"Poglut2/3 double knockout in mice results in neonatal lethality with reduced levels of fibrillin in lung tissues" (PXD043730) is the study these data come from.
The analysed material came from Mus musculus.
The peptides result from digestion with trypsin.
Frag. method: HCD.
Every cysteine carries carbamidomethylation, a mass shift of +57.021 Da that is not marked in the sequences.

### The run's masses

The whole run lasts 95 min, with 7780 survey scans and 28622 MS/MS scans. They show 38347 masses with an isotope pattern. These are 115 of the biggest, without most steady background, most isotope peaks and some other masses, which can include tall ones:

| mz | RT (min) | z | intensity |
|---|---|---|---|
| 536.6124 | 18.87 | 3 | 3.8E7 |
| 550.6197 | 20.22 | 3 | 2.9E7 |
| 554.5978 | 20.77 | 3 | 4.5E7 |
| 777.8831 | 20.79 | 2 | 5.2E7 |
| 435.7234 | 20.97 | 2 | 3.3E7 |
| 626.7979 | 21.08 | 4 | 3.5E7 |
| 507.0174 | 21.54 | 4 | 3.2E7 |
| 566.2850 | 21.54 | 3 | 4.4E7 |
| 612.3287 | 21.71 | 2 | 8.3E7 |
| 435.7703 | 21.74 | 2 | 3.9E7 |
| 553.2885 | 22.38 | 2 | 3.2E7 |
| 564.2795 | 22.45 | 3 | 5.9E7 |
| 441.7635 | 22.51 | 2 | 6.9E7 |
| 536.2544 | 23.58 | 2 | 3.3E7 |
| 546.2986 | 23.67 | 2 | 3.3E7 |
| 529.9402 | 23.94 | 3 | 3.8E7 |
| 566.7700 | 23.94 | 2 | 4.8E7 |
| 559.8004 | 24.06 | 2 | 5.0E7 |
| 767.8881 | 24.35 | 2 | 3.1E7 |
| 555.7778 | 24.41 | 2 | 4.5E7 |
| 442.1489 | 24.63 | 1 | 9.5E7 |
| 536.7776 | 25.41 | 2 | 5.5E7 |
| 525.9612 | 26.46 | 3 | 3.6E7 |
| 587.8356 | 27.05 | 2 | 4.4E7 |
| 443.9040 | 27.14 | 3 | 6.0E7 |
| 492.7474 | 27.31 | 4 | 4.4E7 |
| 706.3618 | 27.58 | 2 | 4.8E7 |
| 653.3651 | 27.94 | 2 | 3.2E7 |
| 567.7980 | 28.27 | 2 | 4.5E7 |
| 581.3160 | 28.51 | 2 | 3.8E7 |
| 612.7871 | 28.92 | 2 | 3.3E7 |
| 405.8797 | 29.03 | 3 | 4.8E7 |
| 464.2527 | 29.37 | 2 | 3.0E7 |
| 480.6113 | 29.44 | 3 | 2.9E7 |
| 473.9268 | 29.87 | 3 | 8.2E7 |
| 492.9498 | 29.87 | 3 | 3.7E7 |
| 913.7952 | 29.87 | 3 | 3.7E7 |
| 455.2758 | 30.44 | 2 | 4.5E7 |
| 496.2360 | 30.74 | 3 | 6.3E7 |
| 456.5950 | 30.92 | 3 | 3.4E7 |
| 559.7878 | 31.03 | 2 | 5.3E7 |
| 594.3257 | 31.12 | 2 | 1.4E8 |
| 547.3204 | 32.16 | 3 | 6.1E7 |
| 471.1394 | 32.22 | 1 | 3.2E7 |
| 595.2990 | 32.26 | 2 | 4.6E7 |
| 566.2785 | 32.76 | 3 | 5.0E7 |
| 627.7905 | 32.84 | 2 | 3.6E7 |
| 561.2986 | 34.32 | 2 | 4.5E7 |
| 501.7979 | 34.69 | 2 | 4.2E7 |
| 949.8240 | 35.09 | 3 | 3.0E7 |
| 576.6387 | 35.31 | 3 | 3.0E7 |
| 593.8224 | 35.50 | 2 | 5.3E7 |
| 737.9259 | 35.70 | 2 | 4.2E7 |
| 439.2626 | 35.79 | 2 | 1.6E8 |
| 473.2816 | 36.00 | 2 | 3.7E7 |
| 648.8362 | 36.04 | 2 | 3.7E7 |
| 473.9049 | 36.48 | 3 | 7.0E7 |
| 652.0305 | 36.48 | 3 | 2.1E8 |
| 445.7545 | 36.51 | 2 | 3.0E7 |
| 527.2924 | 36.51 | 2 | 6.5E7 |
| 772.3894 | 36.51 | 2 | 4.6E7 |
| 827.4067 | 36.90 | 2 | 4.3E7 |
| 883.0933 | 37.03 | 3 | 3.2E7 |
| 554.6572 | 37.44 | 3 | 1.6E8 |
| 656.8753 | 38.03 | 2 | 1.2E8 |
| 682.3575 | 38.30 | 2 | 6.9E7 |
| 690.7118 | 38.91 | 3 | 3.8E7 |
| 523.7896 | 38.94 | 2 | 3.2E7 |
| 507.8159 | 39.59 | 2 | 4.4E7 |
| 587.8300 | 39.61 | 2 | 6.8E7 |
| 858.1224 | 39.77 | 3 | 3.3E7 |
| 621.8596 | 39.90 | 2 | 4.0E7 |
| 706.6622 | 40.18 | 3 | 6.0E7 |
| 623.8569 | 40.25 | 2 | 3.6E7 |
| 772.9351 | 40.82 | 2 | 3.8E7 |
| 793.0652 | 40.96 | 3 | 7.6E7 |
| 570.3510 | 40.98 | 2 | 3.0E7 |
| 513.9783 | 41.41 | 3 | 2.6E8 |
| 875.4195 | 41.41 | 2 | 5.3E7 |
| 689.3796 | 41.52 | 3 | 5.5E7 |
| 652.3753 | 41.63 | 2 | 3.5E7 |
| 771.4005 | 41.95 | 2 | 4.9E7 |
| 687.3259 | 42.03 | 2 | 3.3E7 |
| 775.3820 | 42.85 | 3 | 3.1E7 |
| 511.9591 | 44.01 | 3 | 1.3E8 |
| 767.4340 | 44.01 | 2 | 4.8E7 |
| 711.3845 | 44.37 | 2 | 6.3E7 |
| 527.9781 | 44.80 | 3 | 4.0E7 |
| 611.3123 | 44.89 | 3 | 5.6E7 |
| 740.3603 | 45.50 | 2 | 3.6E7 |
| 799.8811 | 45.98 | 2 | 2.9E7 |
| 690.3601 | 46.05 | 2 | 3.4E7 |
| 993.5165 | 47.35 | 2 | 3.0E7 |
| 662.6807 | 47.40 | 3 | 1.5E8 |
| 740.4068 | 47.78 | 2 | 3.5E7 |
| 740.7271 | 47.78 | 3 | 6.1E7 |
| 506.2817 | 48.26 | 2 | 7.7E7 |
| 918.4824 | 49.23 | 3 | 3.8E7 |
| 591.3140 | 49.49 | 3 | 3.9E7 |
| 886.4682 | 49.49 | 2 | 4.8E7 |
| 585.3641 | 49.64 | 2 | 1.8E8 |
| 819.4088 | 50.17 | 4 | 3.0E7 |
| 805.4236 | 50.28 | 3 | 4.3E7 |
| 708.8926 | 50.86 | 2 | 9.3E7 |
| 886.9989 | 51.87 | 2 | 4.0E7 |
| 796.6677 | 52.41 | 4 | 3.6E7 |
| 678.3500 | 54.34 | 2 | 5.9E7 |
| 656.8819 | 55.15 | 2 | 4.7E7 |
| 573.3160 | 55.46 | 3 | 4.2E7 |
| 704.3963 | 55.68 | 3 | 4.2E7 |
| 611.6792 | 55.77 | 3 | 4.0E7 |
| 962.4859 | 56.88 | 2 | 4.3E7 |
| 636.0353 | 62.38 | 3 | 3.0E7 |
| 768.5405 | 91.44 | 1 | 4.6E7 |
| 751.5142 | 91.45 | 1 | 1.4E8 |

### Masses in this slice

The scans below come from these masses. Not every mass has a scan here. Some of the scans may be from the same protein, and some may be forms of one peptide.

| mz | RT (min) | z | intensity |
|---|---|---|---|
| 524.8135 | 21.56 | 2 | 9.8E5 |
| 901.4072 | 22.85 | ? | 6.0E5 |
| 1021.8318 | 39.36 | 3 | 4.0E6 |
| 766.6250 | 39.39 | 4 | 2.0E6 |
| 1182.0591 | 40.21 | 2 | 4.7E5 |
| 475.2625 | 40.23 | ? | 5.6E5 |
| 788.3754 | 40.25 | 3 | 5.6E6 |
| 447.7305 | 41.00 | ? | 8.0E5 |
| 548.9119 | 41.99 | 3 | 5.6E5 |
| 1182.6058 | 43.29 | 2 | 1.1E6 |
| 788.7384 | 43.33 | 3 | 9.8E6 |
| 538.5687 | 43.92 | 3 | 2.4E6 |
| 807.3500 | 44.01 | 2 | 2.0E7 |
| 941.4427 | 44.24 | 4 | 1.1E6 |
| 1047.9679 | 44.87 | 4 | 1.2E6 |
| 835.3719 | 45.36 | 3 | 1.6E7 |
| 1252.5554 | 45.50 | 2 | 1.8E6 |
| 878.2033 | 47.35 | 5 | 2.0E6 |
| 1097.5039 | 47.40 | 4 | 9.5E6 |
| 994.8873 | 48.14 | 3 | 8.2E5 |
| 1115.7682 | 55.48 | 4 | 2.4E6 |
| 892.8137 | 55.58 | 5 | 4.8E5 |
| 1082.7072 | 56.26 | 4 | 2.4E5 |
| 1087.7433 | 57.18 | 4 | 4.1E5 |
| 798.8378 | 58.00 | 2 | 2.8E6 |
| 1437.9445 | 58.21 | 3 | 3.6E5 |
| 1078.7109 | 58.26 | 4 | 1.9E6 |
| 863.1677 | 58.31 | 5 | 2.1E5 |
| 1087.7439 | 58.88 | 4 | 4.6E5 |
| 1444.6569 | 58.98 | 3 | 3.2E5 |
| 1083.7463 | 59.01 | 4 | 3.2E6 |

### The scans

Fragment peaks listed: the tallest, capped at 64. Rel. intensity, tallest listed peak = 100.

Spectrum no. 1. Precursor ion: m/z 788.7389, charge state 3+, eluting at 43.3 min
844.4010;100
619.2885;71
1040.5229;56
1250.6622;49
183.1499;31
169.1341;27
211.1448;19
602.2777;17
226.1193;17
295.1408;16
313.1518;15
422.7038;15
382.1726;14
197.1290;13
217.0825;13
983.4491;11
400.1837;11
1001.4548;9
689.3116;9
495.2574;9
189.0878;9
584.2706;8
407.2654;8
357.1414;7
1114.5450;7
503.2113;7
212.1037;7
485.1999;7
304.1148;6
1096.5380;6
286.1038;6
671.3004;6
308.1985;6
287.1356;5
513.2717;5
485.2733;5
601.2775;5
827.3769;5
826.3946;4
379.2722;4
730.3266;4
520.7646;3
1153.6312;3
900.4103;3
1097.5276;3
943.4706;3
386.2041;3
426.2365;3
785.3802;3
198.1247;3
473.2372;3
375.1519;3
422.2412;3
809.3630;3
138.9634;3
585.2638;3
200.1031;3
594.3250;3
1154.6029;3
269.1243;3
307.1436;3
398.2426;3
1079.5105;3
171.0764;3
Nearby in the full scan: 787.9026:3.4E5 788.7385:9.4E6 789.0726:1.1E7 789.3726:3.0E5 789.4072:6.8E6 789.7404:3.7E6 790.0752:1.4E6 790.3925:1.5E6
Matches:
- SESAQVSPNTIPLPVPQPNTCK - 99%
Annotation:
169.13 int PV-CO
183.15 int IP-CO
189.09 a2
197.13 int PV
198.12 int PQ-CO
200.10 int AQ
211.14 int IP
212.10 int PN
217.08 b2
226.12 int PQ
269.12 int SAQ-H2O
286.10 b3-H2O
287.14 int SAQ
295.14 int PNT-H2O
304.11 b3
307.14 y2
308.20 int PLP
313.15 int PNT
357.14 b4-H2O
375.15 b4
386.20 int SAQV
400.18 int SPNT
407.27 int PLPV
422.24 int PVPQ
422.70 y7++
426.24 int PNTI
485.20 b5-H2O
503.21 b5
520.76 y9++
584.27 b6-H2O
601.28 y5-H2O
602.28 b6
619.29 y5
671.30 b7-H2O
689.31 b7
730.33 y6-NH3
826.39 y7-H2O
827.38 y7-NH3
844.40 y7
900.41 b9
943.47 y8
983.45 b10-H2O
1001.45 b10
1040.52 y9
1096.54 b11-H2O
1114.55 b11
1250.66 y11

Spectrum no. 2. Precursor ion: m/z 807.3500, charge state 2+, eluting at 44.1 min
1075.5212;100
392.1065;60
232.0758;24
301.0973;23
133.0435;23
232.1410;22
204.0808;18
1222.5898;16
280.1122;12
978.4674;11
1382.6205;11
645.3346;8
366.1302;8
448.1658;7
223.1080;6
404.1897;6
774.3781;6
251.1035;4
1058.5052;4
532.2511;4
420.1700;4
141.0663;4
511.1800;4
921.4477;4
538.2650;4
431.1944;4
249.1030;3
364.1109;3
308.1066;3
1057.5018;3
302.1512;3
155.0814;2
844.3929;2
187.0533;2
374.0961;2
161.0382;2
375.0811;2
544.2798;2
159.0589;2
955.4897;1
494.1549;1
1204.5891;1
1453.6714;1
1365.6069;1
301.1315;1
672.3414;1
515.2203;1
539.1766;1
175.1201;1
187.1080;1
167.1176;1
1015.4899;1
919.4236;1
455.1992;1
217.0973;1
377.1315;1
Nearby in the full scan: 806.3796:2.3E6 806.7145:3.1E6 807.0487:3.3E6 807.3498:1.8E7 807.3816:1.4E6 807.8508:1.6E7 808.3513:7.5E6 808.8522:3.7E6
Matches:
- CACFPGFELQGDGR - 99%
Annotation:
133.04 a1
155.08 int PG
175.12 y1
204.08 a2
232.08 b2
232.14 y2
280.11 int CF-CO
302.15 int FPG
308.11 int CF
364.11 a3
374.10 b3-H2O
392.11 b3
404.19 y4
431.19 int PGFE
511.18 a4
515.22 y5-NH3
532.25 y5
538.27 y10++
539.18 b4
544.28 int PGFEL
645.33 y6
672.34 int PGFELQ
774.38 y7
921.45 y8
978.47 y9
1057.50 y10-H2O
1075.52 y10
1204.59 y11-H2O
1222.59 y11
1365.61 y12-NH3
1382.62 y12
1453.67 y13

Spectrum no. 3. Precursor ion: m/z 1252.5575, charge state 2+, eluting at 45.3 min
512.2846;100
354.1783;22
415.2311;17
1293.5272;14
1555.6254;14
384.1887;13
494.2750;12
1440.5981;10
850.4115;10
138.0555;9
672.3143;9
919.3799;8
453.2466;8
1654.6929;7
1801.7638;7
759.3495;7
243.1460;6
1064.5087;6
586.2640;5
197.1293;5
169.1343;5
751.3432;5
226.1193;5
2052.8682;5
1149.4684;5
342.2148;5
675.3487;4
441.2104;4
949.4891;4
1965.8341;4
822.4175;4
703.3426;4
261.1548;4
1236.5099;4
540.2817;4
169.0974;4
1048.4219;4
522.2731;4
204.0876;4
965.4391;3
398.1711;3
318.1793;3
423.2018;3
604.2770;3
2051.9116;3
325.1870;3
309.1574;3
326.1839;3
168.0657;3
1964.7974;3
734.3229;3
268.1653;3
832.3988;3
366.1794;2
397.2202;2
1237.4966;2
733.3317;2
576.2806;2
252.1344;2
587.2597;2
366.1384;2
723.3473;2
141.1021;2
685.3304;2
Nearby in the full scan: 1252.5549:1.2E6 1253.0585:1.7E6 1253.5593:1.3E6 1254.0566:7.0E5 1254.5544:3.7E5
Matches:
- VPAGQSYFVDFGSTECSCPPGGGK - 99%
Annotation:
141.10 int PA-CO
169.10 int PA
169.13 a2
197.13 b2
226.12 int PAG
243.15 y3-H2O
252.13 int PPG
261.15 y3
268.17 b3
309.16 int PPGG
318.18 y4
325.19 b4
354.18 int PAGQ
366.18 int PPGGG
398.17 int SYF
415.23 y5
441.21 int PAGQS
453.25 b5
512.28 y6
522.27 b6-H2O
540.28 b6
604.28 int PAGQSY
672.31 y7
675.35 a7
685.33 b7-H2O
703.34 b7
759.35 y8
822.42 a8
832.40 b8-H2O
850.41 b8
919.38 y9
949.49 b9
1048.42 y10
1064.51 b10
1149.47 y11
1236.51 y12
1293.53 y13
1440.60 y14
1555.63 y15
1654.69 y16
1801.76 y17
1964.80 y18

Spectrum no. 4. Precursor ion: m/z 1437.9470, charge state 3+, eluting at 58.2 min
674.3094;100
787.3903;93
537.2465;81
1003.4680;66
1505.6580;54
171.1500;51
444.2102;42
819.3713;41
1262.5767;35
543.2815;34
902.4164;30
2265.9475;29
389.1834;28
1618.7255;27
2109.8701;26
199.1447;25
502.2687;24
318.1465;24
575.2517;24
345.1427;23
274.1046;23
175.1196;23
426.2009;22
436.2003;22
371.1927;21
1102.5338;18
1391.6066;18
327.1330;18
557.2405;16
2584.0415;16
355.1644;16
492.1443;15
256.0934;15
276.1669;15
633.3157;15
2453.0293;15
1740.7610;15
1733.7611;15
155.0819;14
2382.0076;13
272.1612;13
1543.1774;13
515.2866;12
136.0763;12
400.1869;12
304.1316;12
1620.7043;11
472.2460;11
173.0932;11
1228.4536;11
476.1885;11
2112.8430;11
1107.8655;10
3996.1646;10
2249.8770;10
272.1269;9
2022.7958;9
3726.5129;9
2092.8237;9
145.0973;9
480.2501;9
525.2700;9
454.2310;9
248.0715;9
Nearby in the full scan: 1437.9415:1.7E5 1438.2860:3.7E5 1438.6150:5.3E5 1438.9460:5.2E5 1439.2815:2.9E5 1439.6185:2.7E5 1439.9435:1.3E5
Matches:
- VVGDTAMCSCFPGYAIMADGVSCEDINECVTDLHTCTR - 99%
Annotation:
136.08 imm(Y)
145.10 int TA-CO
155.08 int PG
171.15 a2
173.09 int TA
175.12 y1
199.14 b2
248.07 int CS
256.09 int GDT-H2O
272.13 int VGD
274.10 int GDT
276.17 y2
304.13 int TAM
318.15 int PGY
345.14 int GDTA
371.19 b4
389.18 int PGYA
436.20 y3
454.23 b5-H2O
472.25 b5
492.14 int SCED
502.27 int PGYAI
515.29 a6
525.27 b6-H2O
537.25 y4
543.28 b6
787.39 y6
902.42 y7
1003.47 y8
1102.53 y9
1262.58 y10
1391.61 y11
1505.66 y12
1618.73 y13
1733.76 y14
2092.82 y17-NH3
2109.87 y17
2265.95 y19

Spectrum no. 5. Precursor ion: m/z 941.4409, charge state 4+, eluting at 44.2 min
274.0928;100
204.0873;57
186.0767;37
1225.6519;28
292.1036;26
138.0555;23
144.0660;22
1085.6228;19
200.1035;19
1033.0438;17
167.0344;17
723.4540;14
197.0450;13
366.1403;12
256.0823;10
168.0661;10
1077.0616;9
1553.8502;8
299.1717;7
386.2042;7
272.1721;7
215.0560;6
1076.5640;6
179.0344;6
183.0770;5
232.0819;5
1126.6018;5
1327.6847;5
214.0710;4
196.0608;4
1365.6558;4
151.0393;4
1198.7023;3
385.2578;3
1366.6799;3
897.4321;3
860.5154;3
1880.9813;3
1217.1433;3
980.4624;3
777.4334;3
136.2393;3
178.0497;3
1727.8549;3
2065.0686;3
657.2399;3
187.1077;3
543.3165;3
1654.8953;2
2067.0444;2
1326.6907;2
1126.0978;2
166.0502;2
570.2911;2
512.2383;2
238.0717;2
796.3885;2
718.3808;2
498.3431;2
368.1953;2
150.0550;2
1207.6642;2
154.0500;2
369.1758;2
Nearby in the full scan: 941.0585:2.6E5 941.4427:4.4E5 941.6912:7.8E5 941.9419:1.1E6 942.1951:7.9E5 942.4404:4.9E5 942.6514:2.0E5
Matches:
- AQVSPSPETPEEIPQHPQLLPR + O-linked sugar of composition HexNAc2Hex2NeuAc2 (+1312.455 Da) (site open) - 90%
Annotation:
138.06 HexNAc fragment
144.07 HexNAc fragment
168.07 HexNAc-2H2O
183.08 b2-NH3
186.08 HexNAc-H2O
187.11 int VS
200.10 b2
204.09 HexNAc
272.17 y2
274.09 NeuAc-H2O
292.10 NeuAc
299.17 b3
366.14 HexHexNAc
368.20 b4-H2O
369.18 b4-NH3
385.26 y3
386.20 b4
498.34 y4
512.24 int PSPET
543.32 y9++
570.29 b6
657.24 HexHexNAcNeuAc
723.45 y6
777.43 y13++
796.39 b8
860.52 y7
897.43 b9
1033.04 y18++
1076.56 y19++
1077.06 y19++ isotope
1085.62 y9
1126.10 y20++
1126.60 y20++ isotope
1198.70 y10
1225.65 Y0++
1365.66 b13
1553.85 y13
1654.90 y14
1727.85 b16
1880.98 y16
2065.07 y18

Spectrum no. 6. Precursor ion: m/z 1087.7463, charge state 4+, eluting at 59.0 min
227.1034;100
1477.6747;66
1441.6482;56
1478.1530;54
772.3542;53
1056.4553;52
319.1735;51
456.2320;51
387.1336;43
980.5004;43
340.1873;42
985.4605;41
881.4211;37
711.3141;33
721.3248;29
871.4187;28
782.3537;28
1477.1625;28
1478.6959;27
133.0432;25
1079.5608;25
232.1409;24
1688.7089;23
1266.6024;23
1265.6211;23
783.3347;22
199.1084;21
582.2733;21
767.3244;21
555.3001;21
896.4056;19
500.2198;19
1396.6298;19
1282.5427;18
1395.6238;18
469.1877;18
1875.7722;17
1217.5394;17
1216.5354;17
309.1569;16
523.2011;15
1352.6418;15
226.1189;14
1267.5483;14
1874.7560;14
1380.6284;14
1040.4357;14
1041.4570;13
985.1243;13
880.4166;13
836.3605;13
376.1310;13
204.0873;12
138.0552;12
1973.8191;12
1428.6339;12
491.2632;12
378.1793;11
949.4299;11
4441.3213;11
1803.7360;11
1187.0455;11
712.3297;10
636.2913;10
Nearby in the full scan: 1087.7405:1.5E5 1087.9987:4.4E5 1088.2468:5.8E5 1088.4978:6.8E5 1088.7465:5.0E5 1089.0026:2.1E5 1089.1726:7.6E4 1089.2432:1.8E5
Matches:
- ISCQFM(+15.99)LCPELPPNCIEAVVVADSCPQCGQVGCVHSGR - 80%
- ISCQFMLCP(+15.99)ELPPNCIEAVVVADSCPQCGQVGCVHSGR - 10%
Same sequence; the site is what is uncertain.
Annotation (best match):
133.04 imm(C(cam))
232.14 y2
309.16 int PPN
319.17 y3
340.19 int PEL
376.13 int SCQ
387.13 int CPE
456.23 y4
469.19 int PPNC
500.22 int LCPE
523.20 int SCQF
555.30 y5
582.27 int PPNCI
636.29 b5
711.31 int PPNCIE
712.33 y13-H2O++
721.32 y13++
772.35 y7
871.42 y8
896.41 b7
985.12 y27+++
985.46 y27+++ isotope
1216.54 y11
1217.54 y11 isotope
1282.54 b10
1395.62 b11
1396.63 b11 isotope
1428.63 y26++
1441.65 y13
1477.16 y27++
1477.67 y27++ isotope
1688.71 y15
1803.74 y16
1874.76 y17
1875.77 y17 isotope
1973.82 y18

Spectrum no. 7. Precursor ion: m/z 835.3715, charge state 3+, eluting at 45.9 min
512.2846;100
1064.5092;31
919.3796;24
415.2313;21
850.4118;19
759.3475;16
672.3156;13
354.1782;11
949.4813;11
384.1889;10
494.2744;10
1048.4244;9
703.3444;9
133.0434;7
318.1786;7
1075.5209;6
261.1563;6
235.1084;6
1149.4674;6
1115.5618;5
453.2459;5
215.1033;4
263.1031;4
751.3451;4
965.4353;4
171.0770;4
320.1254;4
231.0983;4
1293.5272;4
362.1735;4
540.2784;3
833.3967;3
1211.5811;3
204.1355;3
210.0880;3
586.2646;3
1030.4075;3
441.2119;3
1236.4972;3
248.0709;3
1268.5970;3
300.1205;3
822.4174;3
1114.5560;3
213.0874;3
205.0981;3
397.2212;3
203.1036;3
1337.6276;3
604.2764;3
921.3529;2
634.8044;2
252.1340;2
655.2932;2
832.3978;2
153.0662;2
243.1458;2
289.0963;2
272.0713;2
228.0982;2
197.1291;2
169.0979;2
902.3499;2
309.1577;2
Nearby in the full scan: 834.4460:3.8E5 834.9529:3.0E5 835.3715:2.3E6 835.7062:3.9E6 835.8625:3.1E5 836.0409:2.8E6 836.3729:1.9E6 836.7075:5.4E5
Same neutral mass as scan 3, at another charge. Recurring here: that scan's y6, y7, y8, y9, y10, y11, y12 and y13.
Matches:
- VPAGQSYFVDFGSTECSCPPGGGK - 99%
Annotation:
133.04 imm(C(cam))
169.10 int PA
197.13 b2
203.10 int TE-CO
204.14 y2
205.10 int FG
213.09 int TE-H2O
215.10 int VD
231.10 int TE
235.11 int DF-CO
243.15 y3-H2O
248.07 int CS
252.13 int PPG
261.16 y3
263.10 int DF
309.16 int PPGG
318.18 y4
320.13 int DFG
354.18 int PAGQ
362.17 int FVD
415.23 y5
441.21 int PAGQS
453.25 b5
512.28 y6
540.28 b6
604.28 int PAGQSY
655.29 y7-NH3
672.32 y7
703.34 b7
759.35 y8
822.42 a8
832.40 b8-H2O
850.41 b8
902.35 y9-NH3
919.38 y9
949.48 b9
1030.41 y10-H2O
1048.42 y10
1064.51 b10
1149.47 y11
1211.58 b11
1236.50 y12
1268.60 b12
1293.53 y13
1337.63 b13-H2O

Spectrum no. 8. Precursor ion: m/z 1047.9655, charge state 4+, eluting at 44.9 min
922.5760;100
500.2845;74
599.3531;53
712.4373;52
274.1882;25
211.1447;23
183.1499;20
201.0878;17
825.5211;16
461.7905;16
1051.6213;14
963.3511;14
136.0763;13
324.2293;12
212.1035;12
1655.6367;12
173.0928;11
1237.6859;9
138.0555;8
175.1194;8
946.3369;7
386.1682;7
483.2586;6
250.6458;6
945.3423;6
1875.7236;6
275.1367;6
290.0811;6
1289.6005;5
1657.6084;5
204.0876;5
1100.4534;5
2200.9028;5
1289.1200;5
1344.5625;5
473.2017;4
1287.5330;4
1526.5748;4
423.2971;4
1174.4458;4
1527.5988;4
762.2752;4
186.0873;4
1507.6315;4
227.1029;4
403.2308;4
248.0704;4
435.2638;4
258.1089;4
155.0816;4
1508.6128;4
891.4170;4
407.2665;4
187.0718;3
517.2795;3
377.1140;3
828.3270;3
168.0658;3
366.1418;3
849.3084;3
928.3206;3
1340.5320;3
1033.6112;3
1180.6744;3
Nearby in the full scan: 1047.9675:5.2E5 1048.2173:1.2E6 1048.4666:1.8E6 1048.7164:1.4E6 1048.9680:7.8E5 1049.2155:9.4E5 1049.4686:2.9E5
Matches: no reliable match

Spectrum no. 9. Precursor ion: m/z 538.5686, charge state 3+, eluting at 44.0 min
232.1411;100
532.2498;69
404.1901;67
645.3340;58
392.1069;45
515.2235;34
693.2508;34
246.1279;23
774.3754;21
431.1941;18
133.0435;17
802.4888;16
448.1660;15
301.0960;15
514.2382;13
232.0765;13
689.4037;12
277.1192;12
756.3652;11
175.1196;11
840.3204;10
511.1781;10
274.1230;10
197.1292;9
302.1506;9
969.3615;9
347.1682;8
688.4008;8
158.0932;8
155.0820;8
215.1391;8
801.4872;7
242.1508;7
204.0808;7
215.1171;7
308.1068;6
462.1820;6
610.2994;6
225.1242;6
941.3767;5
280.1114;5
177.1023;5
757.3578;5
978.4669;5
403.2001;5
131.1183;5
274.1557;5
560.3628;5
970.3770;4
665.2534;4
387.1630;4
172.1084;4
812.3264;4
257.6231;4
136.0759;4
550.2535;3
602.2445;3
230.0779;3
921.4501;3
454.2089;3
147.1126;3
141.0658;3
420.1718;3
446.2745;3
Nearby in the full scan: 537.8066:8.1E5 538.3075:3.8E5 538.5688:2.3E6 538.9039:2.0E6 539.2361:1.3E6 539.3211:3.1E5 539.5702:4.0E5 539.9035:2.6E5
Same neutral mass as scan 2, in a different charge state and at about the same time. The peaks in common include scan 2's y1, y2, y4, y5, y6, y7, y8 and y9.
Matches:
- CACFPGFELQGDGR - 99%
Annotation:
133.04 a1
155.08 int PG
158.09 y1-NH3
175.12 y1
204.08 a2
215.12 y2-NH3
230.08 int GDG
232.08 b2
232.14 y2
242.15 int LQ
257.62 y5-H2O++
277.12 int FE
280.11 int CF-CO
302.15 int FPG
308.11 int CF
347.17 y3
387.16 y4-NH3
392.11 b3
404.19 y4
431.19 int PGFE
462.18 int CFPG
514.24 y5-H2O
515.22 y5-NH3
532.25 y5
645.33 y6
665.25 a6
693.25 b6
756.37 y7-H2O
774.38 y7
812.33 a7
840.32 b7
921.45 y8
969.36 b8
978.47 y9

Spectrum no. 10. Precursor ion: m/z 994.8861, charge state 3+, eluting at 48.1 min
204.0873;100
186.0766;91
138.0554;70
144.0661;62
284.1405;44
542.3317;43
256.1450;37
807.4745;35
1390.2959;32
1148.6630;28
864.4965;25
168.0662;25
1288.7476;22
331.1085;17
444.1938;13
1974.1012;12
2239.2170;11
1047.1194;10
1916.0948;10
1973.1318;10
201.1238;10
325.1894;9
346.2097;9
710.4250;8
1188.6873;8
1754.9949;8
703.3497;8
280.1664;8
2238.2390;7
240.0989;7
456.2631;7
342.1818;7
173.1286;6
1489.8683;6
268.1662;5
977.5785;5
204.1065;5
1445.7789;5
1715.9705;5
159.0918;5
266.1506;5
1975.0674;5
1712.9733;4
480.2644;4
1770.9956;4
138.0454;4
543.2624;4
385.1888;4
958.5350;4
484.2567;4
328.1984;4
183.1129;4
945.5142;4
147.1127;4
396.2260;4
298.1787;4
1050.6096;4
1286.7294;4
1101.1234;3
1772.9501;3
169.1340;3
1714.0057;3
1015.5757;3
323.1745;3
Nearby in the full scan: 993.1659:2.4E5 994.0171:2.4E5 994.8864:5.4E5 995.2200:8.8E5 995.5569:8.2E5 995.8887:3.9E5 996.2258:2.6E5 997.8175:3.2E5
Matches:
- VTPWPVALPRPTAAAALGPPAPVQAK and O-linked sugar of composition HexNAc2 (+406.159 Da), position not fixed by the fragments - 90%
Annotation:
138.06 HexNAc fragment
144.07 HexNAc fragment
147.11 y1
159.09 imm(W)
168.07 HexNAc-2H2O
173.13 a2
183.11 b2-H2O
186.08 HexNAc-H2O
201.12 b2
204.09 HexNAc
256.15 int PW-CO
266.15 int PPA
268.17 int PVA
280.17 b3-H2O
284.14 int PW
298.18 b3
323.17 int GPPA
325.19 int PVQ
328.20 y3-H2O
346.21 y3
385.19 int TPW
396.23 int APVQ
456.26 a4
480.26 int PWPV
484.26 b4
542.33 y5
710.43 y7
807.47 y8
864.50 b8
977.58 y10
1047.12 y22++
1188.69 y24++
1288.75 Y0++
1390.30 Y1++
1712.97 b17

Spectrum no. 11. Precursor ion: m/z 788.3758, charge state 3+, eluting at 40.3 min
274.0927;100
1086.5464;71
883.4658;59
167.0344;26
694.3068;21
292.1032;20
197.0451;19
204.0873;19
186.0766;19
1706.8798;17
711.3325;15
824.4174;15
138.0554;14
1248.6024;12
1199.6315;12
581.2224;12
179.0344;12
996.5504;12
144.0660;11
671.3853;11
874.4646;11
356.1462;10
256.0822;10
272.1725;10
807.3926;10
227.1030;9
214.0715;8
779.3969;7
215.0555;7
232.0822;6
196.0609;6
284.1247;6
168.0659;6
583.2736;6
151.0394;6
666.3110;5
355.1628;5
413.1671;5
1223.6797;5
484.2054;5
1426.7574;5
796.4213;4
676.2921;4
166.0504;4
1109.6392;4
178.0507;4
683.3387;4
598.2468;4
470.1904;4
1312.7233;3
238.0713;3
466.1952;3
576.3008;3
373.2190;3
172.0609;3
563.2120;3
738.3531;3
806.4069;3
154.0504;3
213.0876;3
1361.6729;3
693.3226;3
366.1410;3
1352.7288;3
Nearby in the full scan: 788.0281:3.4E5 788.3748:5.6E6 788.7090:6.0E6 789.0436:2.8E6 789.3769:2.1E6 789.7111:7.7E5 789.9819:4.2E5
Matches:
- AGPEENLIPDAQVT(+656.23)PR - 90%
Annotation:
138.06 HexNAc fragment
144.07 HexNAc fragment
168.07 HexNAc-2H2O
186.08 HexNAc-H2O
204.09 HexNAc
213.09 int PD
227.10 int PE
272.17 y2
274.09 NeuAc-H2O
284.12 int GPE
292.10 NeuAc
355.16 b4
356.15 int PEE
366.14 HexHexNAc
373.22 y3
413.17 int GPEE
466.20 b5-H2O
470.19 int PEEN
484.21 b5
581.22 b6-NH3
583.27 int PEENL
598.25 b6
671.39 y6
683.34 a7
693.32 b7-H2O
694.31 b7-NH3
711.33 b7
796.42 a8
806.41 b8-H2O
807.39 b8-NH3
824.42 b8
883.47 y8
996.55 y9
1109.64 y10
1223.68 y11
1352.73 y12
1706.88 Y0

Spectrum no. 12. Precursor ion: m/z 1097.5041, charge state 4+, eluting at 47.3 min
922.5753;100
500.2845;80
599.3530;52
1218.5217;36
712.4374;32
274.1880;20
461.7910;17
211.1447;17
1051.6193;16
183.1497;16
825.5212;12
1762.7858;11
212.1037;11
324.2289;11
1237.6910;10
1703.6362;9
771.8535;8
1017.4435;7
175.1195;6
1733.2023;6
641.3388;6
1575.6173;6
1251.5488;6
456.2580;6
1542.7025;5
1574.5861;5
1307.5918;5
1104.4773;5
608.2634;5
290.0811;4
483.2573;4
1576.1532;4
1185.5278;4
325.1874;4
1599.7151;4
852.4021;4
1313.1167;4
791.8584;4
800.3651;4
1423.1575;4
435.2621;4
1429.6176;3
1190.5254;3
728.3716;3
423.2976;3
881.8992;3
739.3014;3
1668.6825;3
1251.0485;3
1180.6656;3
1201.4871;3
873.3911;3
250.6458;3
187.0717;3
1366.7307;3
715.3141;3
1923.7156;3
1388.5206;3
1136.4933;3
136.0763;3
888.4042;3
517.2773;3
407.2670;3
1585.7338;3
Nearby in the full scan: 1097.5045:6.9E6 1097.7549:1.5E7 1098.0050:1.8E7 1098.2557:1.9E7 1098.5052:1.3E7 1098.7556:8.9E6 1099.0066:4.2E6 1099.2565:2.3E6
Matches:
- VRAEGQSCESNPNLGYPCNHVMLSCCEGEEPLIVPEVR - 99%
Annotation:
136.08 imm(Y)
175.12 y1
183.15 int PL-CO
187.07 int EG
211.14 int PL
212.10 int NP
250.65 y4++
274.19 y2
290.08 int CE
324.23 int PLI
325.19 int PNL
423.30 int PLIV
456.26 b4
461.79 y8++
483.26 y4-NH3
500.28 y4
599.35 y5
608.26 int PCNHV
641.34 b6
712.44 y6
715.31 b13++
728.37 b7
739.30 int PCNHVM
771.85 b14++
791.86 b15-NH3++
800.37 b15++
825.52 y7
873.39 b16-NH3++
881.90 b16++
888.40 b8
922.58 y8
1017.44 b9
1051.62 y9
1104.48 b10
1180.67 y10
1185.53 b21++
1190.53 a11
1201.49 b11-NH3
1218.52 b11
1237.69 y11
1251.05 b22++
1251.55 b22++ isotope
1307.59 b23++
1366.73 y12
1423.16 y24++
1429.62 b13
1542.70 b14
1599.72 b15
1668.68 b29++
1733.20 b30++
1762.79 b16

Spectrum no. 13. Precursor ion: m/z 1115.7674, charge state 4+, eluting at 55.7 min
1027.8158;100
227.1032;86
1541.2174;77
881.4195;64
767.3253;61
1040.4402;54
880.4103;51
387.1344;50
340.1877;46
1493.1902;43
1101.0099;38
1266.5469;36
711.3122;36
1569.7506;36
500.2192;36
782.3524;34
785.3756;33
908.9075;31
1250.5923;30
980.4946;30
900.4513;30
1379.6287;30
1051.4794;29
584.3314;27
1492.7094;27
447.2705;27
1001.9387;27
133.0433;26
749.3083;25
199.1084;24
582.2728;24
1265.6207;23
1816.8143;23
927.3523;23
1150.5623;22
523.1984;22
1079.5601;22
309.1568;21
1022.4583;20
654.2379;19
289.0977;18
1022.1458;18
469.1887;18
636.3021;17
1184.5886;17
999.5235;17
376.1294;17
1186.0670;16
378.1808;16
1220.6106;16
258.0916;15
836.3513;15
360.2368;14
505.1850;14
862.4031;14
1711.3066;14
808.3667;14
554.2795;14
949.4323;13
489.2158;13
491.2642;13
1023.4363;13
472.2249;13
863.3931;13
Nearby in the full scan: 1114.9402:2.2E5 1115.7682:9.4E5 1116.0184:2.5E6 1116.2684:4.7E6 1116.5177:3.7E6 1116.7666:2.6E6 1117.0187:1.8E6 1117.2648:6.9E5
Matches:
- ISCQFMLCPELPPNCIEAVVVADSCPQCGQVGCVHSGRK - 99%
Annotation:
133.04 imm(C(cam))
199.11 int PE-CO
227.10 int PE
258.09 int CP
289.10 int CQ
309.16 int PPN
340.19 int PEL
360.24 y3
376.13 int SCQ
387.13 int CPE
447.27 y4
469.19 int PPNC
489.22 b4
491.26 y9-H2O++
500.22 int LCPE
523.20 int SCQF
582.27 int PPNCI
584.33 y5
749.31 b6-H2O
767.33 b6
785.38 y14++
862.40 b7-H2O
863.39 b7-NH3
880.41 b7
900.45 y8
908.91 y16++
999.52 y9
1001.94 y18++
1027.82 y28+++
1040.44 b8
1051.48 y19++
1101.01 y20++
1184.59 y11
1186.07 y22++
1250.59 y23++
1266.55 b10
1379.63 b11
1492.71 y27++
1541.22 y28++
1569.75 y14
1816.81 y16

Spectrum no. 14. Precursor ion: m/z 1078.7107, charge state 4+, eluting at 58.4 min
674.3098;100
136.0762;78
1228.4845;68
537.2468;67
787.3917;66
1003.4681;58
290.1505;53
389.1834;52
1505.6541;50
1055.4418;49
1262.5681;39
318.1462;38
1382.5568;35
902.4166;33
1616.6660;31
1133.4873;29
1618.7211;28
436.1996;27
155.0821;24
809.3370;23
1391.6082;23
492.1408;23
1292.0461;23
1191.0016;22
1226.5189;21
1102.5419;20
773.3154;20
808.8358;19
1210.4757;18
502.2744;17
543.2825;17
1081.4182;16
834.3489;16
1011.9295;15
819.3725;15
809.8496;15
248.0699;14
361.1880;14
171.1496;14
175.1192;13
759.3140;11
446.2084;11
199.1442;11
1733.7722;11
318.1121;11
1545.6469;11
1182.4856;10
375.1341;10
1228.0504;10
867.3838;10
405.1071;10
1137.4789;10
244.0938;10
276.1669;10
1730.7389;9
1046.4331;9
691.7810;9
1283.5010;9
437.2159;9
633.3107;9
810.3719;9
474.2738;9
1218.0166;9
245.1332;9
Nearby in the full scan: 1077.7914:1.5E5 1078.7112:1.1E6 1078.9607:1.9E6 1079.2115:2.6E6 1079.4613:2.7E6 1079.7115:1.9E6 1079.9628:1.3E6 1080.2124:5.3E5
The same neutral mass as scan 4, at another charge and at about the same time. Shared peaks include that scan's y7, y8, y9, y10, y11, y12, y13 and y14.
Matches:
- VVGDTAMCSCFPGYAIMADGVSCEDINECVTDLHTCTR - 99%
Annotation:
136.08 imm(Y)
155.08 int PG
171.15 a2
175.12 y1
199.14 b2
244.09 int NE
245.13 int IM
248.07 int CS
276.17 y2
318.11 int MAD
318.15 int PGY
375.13 int MADG
389.18 int PGYA
405.11 int CED
436.20 y3
492.14 int SCED
537.25 y4
543.28 b6
633.31 int PGYAIM
674.31 b7
787.39 y6
834.35 b8
867.38 y14++
902.42 y7
1003.47 y8
1011.93 y16++
1046.43 y17-H2O++
1055.44 y17++
1081.42 b10
1102.54 y9
1133.49 y19++
1182.49 y20-NH3++
1191.00 y20++
1210.48 b11-H2O
1218.02 y21-NH3++
1226.52 y21++
1228.48 b11
1262.57 y10
1292.05 y22++
1382.56 b13
1391.61 y11
1505.65 y12
1545.65 b14
1616.67 b15
1618.72 y13
1730.74 y30-H2O++
1733.77 y14

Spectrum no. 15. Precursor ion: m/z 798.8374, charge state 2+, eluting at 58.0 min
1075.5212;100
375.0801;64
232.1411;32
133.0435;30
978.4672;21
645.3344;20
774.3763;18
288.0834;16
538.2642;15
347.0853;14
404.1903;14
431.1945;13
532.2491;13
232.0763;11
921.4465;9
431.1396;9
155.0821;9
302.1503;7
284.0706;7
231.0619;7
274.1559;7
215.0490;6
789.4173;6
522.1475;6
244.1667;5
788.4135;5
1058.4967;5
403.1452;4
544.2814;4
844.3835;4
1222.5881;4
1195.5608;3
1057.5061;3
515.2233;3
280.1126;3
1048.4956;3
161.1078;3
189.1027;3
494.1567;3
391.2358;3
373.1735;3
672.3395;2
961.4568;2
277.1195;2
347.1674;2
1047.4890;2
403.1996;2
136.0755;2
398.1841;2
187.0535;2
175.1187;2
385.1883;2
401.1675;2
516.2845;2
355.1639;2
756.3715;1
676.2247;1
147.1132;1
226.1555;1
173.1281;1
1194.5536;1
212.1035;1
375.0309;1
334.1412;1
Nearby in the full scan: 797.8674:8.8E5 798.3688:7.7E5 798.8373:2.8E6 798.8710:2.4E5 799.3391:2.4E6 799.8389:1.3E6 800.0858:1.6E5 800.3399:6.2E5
Matches: no confident match

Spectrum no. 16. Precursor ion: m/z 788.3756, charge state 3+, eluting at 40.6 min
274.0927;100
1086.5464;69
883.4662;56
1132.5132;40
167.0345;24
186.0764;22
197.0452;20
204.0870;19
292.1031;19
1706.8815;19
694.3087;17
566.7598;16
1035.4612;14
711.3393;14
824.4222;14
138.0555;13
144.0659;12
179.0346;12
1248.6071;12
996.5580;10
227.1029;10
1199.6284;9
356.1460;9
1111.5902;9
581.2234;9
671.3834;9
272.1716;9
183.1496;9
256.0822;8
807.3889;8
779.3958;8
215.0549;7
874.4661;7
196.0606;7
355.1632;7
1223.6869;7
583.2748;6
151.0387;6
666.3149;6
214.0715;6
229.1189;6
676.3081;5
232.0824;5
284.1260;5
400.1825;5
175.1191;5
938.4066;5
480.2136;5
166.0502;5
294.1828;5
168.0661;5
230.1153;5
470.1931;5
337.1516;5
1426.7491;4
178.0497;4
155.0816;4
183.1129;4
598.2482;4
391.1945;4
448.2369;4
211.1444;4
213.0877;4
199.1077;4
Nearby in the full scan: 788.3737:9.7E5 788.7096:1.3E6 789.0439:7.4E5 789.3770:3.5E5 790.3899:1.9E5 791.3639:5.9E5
Matches:
- AGPEENLIPDAQVT(+656.23)PR - 90%
Annotation:
138.06 HexNAc fragment
144.07 HexNAc fragment
155.08 int GP
168.07 HexNAc-2H2O
175.12 y1
183.15 int IP-CO
186.08 HexNAc-H2O
199.11 int TP
204.09 HexNAc
211.14 int IP
213.09 int PD
227.10 int PE
272.17 y2
274.09 NeuAc-H2O
284.13 int GPE
292.10 NeuAc
337.15 b4-H2O
355.16 b4
356.15 int PEE
470.19 int PEEN
581.22 b6-NH3
583.27 int PEENL
598.25 b6
671.38 y6
694.31 b7-NH3
711.34 b7
807.39 b8-NH3
824.42 b8
883.47 y8
996.56 y9
1223.69 y11
1706.88 Y0

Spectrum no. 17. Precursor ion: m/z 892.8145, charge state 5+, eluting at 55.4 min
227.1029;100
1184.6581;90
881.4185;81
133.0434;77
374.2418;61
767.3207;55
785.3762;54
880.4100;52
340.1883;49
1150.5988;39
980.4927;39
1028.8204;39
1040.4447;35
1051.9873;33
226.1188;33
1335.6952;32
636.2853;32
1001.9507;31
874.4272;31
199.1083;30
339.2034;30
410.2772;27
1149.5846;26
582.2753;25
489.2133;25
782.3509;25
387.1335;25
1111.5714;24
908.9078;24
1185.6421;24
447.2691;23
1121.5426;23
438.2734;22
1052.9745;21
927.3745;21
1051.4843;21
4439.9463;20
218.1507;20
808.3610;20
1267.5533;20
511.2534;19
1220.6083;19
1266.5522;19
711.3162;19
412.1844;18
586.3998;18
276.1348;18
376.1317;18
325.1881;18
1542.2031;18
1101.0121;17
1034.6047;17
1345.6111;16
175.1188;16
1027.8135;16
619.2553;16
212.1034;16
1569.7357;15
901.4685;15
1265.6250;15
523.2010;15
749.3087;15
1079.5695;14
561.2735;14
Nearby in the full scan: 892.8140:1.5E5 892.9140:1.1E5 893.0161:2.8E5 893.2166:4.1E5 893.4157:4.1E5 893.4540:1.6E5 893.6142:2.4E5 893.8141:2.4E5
The same neutral mass as scan 13, in a different charge state and at about the same time. The peaks in common include that scan's y4, y14, y14++, y16++, y18++, y19++, y20++ and y28+++.
Matches:
- ISCQFMLCPELPPNCIEAVVVADSCPQCGQVGCVHSGRK - 90%
Annotation:
133.04 imm(C(cam))
340.19 int PEL
376.13 int SCQ
387.13 int CPE
447.27 y4
489.21 b4
523.20 int SCQF
582.28 int PPNCI
619.26 b5-NH3
636.29 b5
711.32 int PPNCIE
749.31 b6-H2O
767.32 b6
785.38 y14++
880.41 b7
908.91 y16++
1001.95 y18++
1027.81 y28+++
1040.44 b8
1051.48 y19++
1051.99 y19++ isotope
1101.01 y20++
1266.55 b10
1267.55 b10 isotope
1569.74 y14

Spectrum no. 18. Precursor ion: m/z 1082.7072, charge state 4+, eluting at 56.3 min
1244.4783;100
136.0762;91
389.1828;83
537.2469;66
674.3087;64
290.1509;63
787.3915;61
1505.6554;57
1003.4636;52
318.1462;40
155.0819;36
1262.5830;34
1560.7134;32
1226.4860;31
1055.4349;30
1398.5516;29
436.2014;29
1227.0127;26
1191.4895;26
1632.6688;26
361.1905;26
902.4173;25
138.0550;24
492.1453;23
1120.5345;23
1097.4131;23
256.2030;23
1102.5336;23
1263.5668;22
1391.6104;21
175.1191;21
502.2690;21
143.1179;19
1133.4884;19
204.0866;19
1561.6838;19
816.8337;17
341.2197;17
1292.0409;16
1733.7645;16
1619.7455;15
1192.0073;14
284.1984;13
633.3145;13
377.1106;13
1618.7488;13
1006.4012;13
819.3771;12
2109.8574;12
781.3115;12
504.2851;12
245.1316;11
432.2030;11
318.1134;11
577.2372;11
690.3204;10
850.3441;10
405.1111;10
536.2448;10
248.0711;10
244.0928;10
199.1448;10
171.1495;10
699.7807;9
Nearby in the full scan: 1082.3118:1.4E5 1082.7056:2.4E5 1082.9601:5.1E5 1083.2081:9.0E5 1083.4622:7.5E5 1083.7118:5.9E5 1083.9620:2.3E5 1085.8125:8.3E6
Compared with scan 4, this peptide measures about 15.98 Da heavier. Recurring here: that scan's y8, y9, y10, y11, y12, y13, y14 and y17.
Matches:
- VVGDTAM(+15.99)CSCFPGYAIMADGVSCEDINECVTDLHTCTR - 99%
Annotation:
136.08 imm(Y)
155.08 int PG
171.15 a2
175.12 y1
199.14 b2
244.09 int NE
245.13 int FP
248.07 int CS
318.11 int MAD
318.15 int PGY
389.18 int PGYA
405.11 int CED
436.20 y3
492.15 int SCED
502.27 int PGYAI
537.25 y4
674.31 y5
690.32 b7
787.39 y6
850.34 b8
902.42 y7
1003.46 y8
1055.43 y17++
1097.41 b10
1102.53 y9
1133.49 y19++
1226.49 b11-H2O
1244.48 b11
1262.58 y10
1292.04 y22++
1391.61 y11
1398.55 b13
1505.66 y12
1618.75 y13
1619.75 y13 isotope
1632.67 b15
1733.76 y14
2109.86 y17

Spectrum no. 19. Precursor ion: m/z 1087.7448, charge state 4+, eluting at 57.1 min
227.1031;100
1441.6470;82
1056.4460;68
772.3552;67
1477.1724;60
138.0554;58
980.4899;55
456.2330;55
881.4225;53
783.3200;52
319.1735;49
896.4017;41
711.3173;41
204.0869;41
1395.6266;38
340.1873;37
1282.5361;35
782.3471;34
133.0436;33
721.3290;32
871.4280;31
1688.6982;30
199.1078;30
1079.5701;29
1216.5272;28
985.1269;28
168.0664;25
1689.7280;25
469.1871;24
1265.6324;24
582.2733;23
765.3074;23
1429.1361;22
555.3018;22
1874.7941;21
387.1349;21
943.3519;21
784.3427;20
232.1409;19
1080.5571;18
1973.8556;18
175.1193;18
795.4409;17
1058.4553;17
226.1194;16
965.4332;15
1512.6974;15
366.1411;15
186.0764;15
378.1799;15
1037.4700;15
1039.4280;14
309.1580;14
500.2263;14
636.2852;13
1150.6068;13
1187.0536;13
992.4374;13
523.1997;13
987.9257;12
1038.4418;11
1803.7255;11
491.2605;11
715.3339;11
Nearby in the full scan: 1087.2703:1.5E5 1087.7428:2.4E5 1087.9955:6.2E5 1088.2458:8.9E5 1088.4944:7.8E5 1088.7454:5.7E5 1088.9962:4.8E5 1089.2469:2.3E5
Matches:
- ISCQFM(+15.99)LCPELPPNCIEAVVVADSCPQCGQVGCVHSGR - 99%
Annotation:
133.04 imm(C(cam))
175.12 y1
199.11 int PE-CO
226.12 int PQ
227.10 int PE
232.14 y2
309.16 int PPN
319.17 y3
340.19 int PEL
387.13 int CPE
456.23 y4
469.19 int PPNC
523.20 int SCQF
555.30 y5
582.27 int PPNCI
636.29 b5
711.32 int PPNCIE
715.33 y6
721.33 y13++
765.31 b6-H2O
772.36 y7
783.32 b6
871.43 y8
896.40 b7
985.13 y27+++
992.44 b8-CH4SO
1056.45 b8
1216.53 y11
1282.54 b10
1395.63 b11
1441.65 y13
1477.17 y27++
1688.70 y15
1803.73 y16
1874.79 y17
1973.86 y18

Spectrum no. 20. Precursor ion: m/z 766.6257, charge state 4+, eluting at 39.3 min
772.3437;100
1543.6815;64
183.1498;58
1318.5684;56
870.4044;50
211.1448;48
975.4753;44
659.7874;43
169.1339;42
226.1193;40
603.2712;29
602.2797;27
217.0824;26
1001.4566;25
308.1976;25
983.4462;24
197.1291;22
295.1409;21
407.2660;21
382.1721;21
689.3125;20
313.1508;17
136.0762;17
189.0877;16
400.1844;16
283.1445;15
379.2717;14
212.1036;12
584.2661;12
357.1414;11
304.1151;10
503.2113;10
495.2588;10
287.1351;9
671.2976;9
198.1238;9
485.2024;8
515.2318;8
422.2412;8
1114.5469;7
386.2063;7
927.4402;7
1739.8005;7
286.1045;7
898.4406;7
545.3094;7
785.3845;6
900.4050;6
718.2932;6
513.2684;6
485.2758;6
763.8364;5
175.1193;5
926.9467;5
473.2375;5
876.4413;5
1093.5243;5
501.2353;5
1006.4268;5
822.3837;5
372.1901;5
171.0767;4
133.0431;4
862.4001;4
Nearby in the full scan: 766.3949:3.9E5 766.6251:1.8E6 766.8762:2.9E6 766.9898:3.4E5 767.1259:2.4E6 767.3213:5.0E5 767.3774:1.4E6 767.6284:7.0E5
Compared with scan 1, this peptide measures about 699.28 Da heavier. The peaks in common include that scan's b2, b3, b5, b6, b7, b9, b10 and b11. Shifted by that mass, divided by the ion's charge: that scan's y2 to 1006.43 (y8 here), y5 to 1318.57 (y11 here), y7 to 1543.68 (y13 here), y7++ to 772.34 (y13++ here), y9 to 1739.80 (y15 here).
Matches:
- SESAQVSPNTIPLPVPQPNTCKDNGPCR - 99%
Annotation:
133.04 imm(C(cam))
169.13 int PV-CO
175.12 y1
183.15 int IP-CO
189.09 a2
197.13 int PV
198.12 int PQ-CO
211.14 int IP
212.10 int PN
217.08 b2
226.12 int PQ
286.10 b3-H2O
287.14 int SAQ
295.14 int PNT-H2O
304.12 b3
308.20 int PLP
313.15 int PNT
357.14 b4-H2O
386.21 int SAQV
400.18 int SPNT
407.27 int PLPV
422.24 int PVPQ
485.20 b5-H2O
503.21 b5
515.23 y13+++
584.27 b6-H2O
602.28 b6
603.27 y5
659.79 y11++
671.30 b7-H2O
689.31 b7
718.29 y6
763.84 y13-NH3++
772.34 y13++
870.40 y15++
900.41 b9
926.95 y16++
927.44 y16++ isotope
975.48 y17++
983.45 b10-H2O
1001.46 b10
1006.43 y8
1114.55 b11
1318.57 y11
1543.68 y13
1739.80 y15

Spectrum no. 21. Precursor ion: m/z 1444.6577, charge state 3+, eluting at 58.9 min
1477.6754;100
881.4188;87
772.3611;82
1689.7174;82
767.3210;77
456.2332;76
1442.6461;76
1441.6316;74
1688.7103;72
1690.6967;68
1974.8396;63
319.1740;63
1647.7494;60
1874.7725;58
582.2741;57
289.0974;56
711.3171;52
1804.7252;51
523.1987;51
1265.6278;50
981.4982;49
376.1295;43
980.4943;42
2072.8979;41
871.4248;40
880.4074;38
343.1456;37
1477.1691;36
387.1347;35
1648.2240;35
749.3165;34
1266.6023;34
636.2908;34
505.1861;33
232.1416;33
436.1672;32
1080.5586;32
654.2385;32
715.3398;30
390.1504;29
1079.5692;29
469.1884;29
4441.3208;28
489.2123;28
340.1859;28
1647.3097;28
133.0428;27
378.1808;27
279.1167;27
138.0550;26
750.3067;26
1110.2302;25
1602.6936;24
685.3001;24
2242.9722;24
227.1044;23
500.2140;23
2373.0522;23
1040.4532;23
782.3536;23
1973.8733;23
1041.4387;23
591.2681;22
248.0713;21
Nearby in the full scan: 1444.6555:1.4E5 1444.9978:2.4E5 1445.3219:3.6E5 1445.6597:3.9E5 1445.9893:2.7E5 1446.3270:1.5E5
Against scan 19, the neutral mass is about 16.00 Da lighter. Recurring here: that scan's y6, y7, y8, y13, y15, y17, y18 and y27++. Moved by the same mass: that scan's b6 to 767.32, b7 to 880.41, b8 to 1040.45.
Matches:
- ISCQFMLCPELPPNCIEAVVVADSCPQCGQVGCVHSGR - 90%
Annotation:
133.04 imm(C(cam))
232.14 y2
319.17 y3
340.19 int PEL
343.15 b3-H2O
376.13 int SCQ
387.13 int CPE
436.17 int CQF
456.23 y4
469.19 int PPNC
489.21 b4
523.20 int SCQF
582.27 int PPNCI
636.29 b5
685.30 int PNCIEA
711.32 int PPNCIE
715.34 y6
749.32 b6-H2O
750.31 b6-NH3
767.32 b6
772.36 y7
871.42 y8
880.41 b7
1040.45 b8
1441.63 y13
1442.65 y13 isotope
1477.17 y27++
1477.68 y27++ isotope
1688.71 y15
1689.72 y15 isotope
1874.77 y17
1973.87 y18
2072.90 y19
2242.97 y21

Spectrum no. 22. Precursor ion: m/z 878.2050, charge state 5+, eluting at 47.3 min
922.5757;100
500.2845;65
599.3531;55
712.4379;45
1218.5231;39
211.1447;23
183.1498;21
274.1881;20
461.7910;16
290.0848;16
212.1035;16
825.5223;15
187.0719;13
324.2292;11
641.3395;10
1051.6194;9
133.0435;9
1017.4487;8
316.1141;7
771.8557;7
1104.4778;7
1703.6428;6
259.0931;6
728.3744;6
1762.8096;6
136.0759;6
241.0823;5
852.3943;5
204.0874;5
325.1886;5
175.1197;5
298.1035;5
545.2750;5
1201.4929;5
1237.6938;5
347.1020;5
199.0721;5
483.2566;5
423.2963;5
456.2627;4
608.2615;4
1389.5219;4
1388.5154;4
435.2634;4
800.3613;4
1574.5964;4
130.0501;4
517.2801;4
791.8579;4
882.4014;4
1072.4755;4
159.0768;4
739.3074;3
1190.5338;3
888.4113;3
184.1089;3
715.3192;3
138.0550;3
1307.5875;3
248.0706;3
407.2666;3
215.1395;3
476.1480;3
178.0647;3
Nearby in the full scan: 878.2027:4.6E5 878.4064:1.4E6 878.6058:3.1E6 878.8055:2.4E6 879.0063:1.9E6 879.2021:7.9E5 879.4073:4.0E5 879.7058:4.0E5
Same neutral mass as scan 12, at another charge and at about the same time. Shared peaks include that scan's y4, y5, y6, y7, y8, y8++, y9 and y11.
Matches:
- VRAEGQSCESNPNLGYPCNHVMLSCCEGEEPLIVPEVR - 99%
Annotation:
133.04 imm(C(cam))
136.08 imm(Y)
159.08 int EG-CO
175.12 y1
183.15 int PL-CO
184.11 int NP-CO
187.07 int EG
211.14 int PL
212.10 int NP
241.08 int EE-H2O
248.07 int SC
259.09 int EE
274.19 y2
298.10 int EGE-H2O
316.11 int EGE
324.23 int PLI
325.19 int PNL
347.10 int CEG
423.30 int PLIV
456.26 b4
461.79 y8++
476.15 int CEGE
483.26 y4-NH3
500.28 y4
545.28 int PNLGY
599.35 y5
608.26 int PCNHV
641.34 b6
712.44 y6
715.32 b13++
728.37 b7
739.31 int PCNHVM
771.86 b14++
791.86 b15-NH3++
800.36 b15++
825.52 y7
888.41 b8
922.58 y8
1017.45 b9
1051.62 y9
1104.48 b10
1190.53 a11
1201.49 b11-NH3
1218.52 b11
1237.69 y11
1307.59 b23++

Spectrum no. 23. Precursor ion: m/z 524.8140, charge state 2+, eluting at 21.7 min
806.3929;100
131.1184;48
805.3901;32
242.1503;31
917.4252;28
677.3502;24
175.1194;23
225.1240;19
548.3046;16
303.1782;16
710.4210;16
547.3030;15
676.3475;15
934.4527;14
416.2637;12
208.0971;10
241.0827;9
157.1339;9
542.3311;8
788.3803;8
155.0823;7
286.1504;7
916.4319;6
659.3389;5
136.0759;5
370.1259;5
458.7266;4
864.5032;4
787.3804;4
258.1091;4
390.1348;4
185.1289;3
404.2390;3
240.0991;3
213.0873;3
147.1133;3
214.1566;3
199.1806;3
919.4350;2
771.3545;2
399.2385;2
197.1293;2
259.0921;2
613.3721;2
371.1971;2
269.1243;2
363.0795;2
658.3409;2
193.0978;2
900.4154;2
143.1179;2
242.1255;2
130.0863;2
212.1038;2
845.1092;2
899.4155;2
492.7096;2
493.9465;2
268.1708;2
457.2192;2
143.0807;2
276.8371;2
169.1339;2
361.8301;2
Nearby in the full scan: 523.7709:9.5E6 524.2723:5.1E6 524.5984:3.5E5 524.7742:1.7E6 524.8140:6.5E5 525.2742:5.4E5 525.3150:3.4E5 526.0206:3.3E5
Matches:
- ALGPPAPVQAK - 85%
- none of these - 15%
Annotation:
130.09 y1-NH3
147.11 y1
157.13 a2
185.13 b2
214.16 a3
242.15 b3
404.24 y8++
542.33 y5
613.37 y6
710.42 y7
864.50 y9

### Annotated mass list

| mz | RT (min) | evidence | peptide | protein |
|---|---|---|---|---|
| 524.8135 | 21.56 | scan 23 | ALGPPAPVQAK | Fbln2 |
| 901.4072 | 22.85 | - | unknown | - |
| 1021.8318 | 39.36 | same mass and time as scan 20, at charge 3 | SESAQVSPNTIPLPVPQPNTCKDNGPCR | Fbln2 |
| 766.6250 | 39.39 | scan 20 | SESAQVSPNTIPLPVPQPNTCKDNGPCR | Fbln2 |
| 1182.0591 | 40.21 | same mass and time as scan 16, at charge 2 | AGPEENLIPDAQVT(+656.23)PR | Fbln2 |
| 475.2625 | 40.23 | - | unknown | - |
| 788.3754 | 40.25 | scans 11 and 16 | AGPEENLIPDAQVT(+656.23)PR | Fbln2 |
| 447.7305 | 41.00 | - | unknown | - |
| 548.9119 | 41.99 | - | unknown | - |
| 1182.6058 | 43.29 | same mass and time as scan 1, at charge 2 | SESAQVSPNTIPLPVPQPNTCK | Fbln2 |
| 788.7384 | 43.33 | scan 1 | SESAQVSPNTIPLPVPQPNTCK | Fbln2 |
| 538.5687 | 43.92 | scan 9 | CACFPGFELQGDGR | Fbln2 |
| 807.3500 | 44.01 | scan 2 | CACFPGFELQGDGR | Fbln2 |
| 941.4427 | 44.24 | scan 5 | AQVSPSPETPEEIPQHPQLLPR plus O-linked sugar of composition HexNAc2Hex2NeuAc2 (+1312.455 Da), site not determined | Fbln2 |
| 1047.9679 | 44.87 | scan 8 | unknown | - |
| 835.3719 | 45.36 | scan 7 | VPAGQSYFVDFGSTECSCPPGGGK | Fbln2 |
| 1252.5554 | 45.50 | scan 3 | VPAGQSYFVDFGSTECSCPPGGGK | Fbln2 |
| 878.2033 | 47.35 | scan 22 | VRAEGQSCESNPNLGYPCNHVMLSCCEGEEPLIVPEVR | Fbln2 |
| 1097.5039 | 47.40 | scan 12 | VRAEGQSCESNPNLGYPCNHVMLSCCEGEEPLIVPEVR | Fbln2 |
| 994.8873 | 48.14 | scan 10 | VTPWPVALPRPTAAAALGPPAPVQAK + O-linked sugar of composition HexNAc2 (+406.159 Da) (site open) | Fbln2 |
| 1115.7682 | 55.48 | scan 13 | ISCQFMLCPELPPNCIEAVVVADSCPQCGQVGCVHSGRK | Fbln2 |
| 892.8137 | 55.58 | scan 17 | ISCQFMLCPELPPNCIEAVVVADSCPQCGQVGCVHSGRK | Fbln2 |
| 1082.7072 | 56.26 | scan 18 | VVGDTAM(+15.99)CSCFPGYAIMADGVSCEDINECVTDLHTCTR | a variant or close relative of Fbln2 |
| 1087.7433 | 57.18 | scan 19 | ISCQFM(+15.99)LCPELPPNCIEAVVVADSCPQCGQVGCVHSGR | Fbln2 |
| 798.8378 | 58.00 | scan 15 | unknown | - |
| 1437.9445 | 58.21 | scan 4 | VVGDTAMCSCFPGYAIMADGVSCEDINECVTDLHTCTR | a variant or close relative of Fbln2 |
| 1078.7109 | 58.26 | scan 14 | VVGDTAMCSCFPGYAIMADGVSCEDINECVTDLHTCTR | a variant or close relative of Fbln2 |
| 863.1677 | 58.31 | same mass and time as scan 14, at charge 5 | VVGDTAMCSCFPGYAIMADGVSCEDINECVTDLHTCTR | a variant or close relative of Fbln2 |
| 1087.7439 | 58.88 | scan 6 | ISCQFM(+15.99)LCPELPPNCIEAVVVADSCPQCGQVGCVHSGR (site uncertain) | Fbln2 |
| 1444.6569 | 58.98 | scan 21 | ISCQFMLCPELPPNCIEAVVVADSCPQCGQVGCVHSGR | Fbln2 |
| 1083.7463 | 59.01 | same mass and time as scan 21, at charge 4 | ISCQFMLCPELPPNCIEAVVVADSCPQCGQVGCVHSGR | Fbln2 |

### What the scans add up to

- Scans 1, 2, 3, 4, 5, 6, 7, 9, 10, 11, 12, 13, 14, 16, 17, 18, 19, 20, 21, 22 and 23: 12 peptides of Fibulin-2 (Fbln2, P37889) or of its close relatives.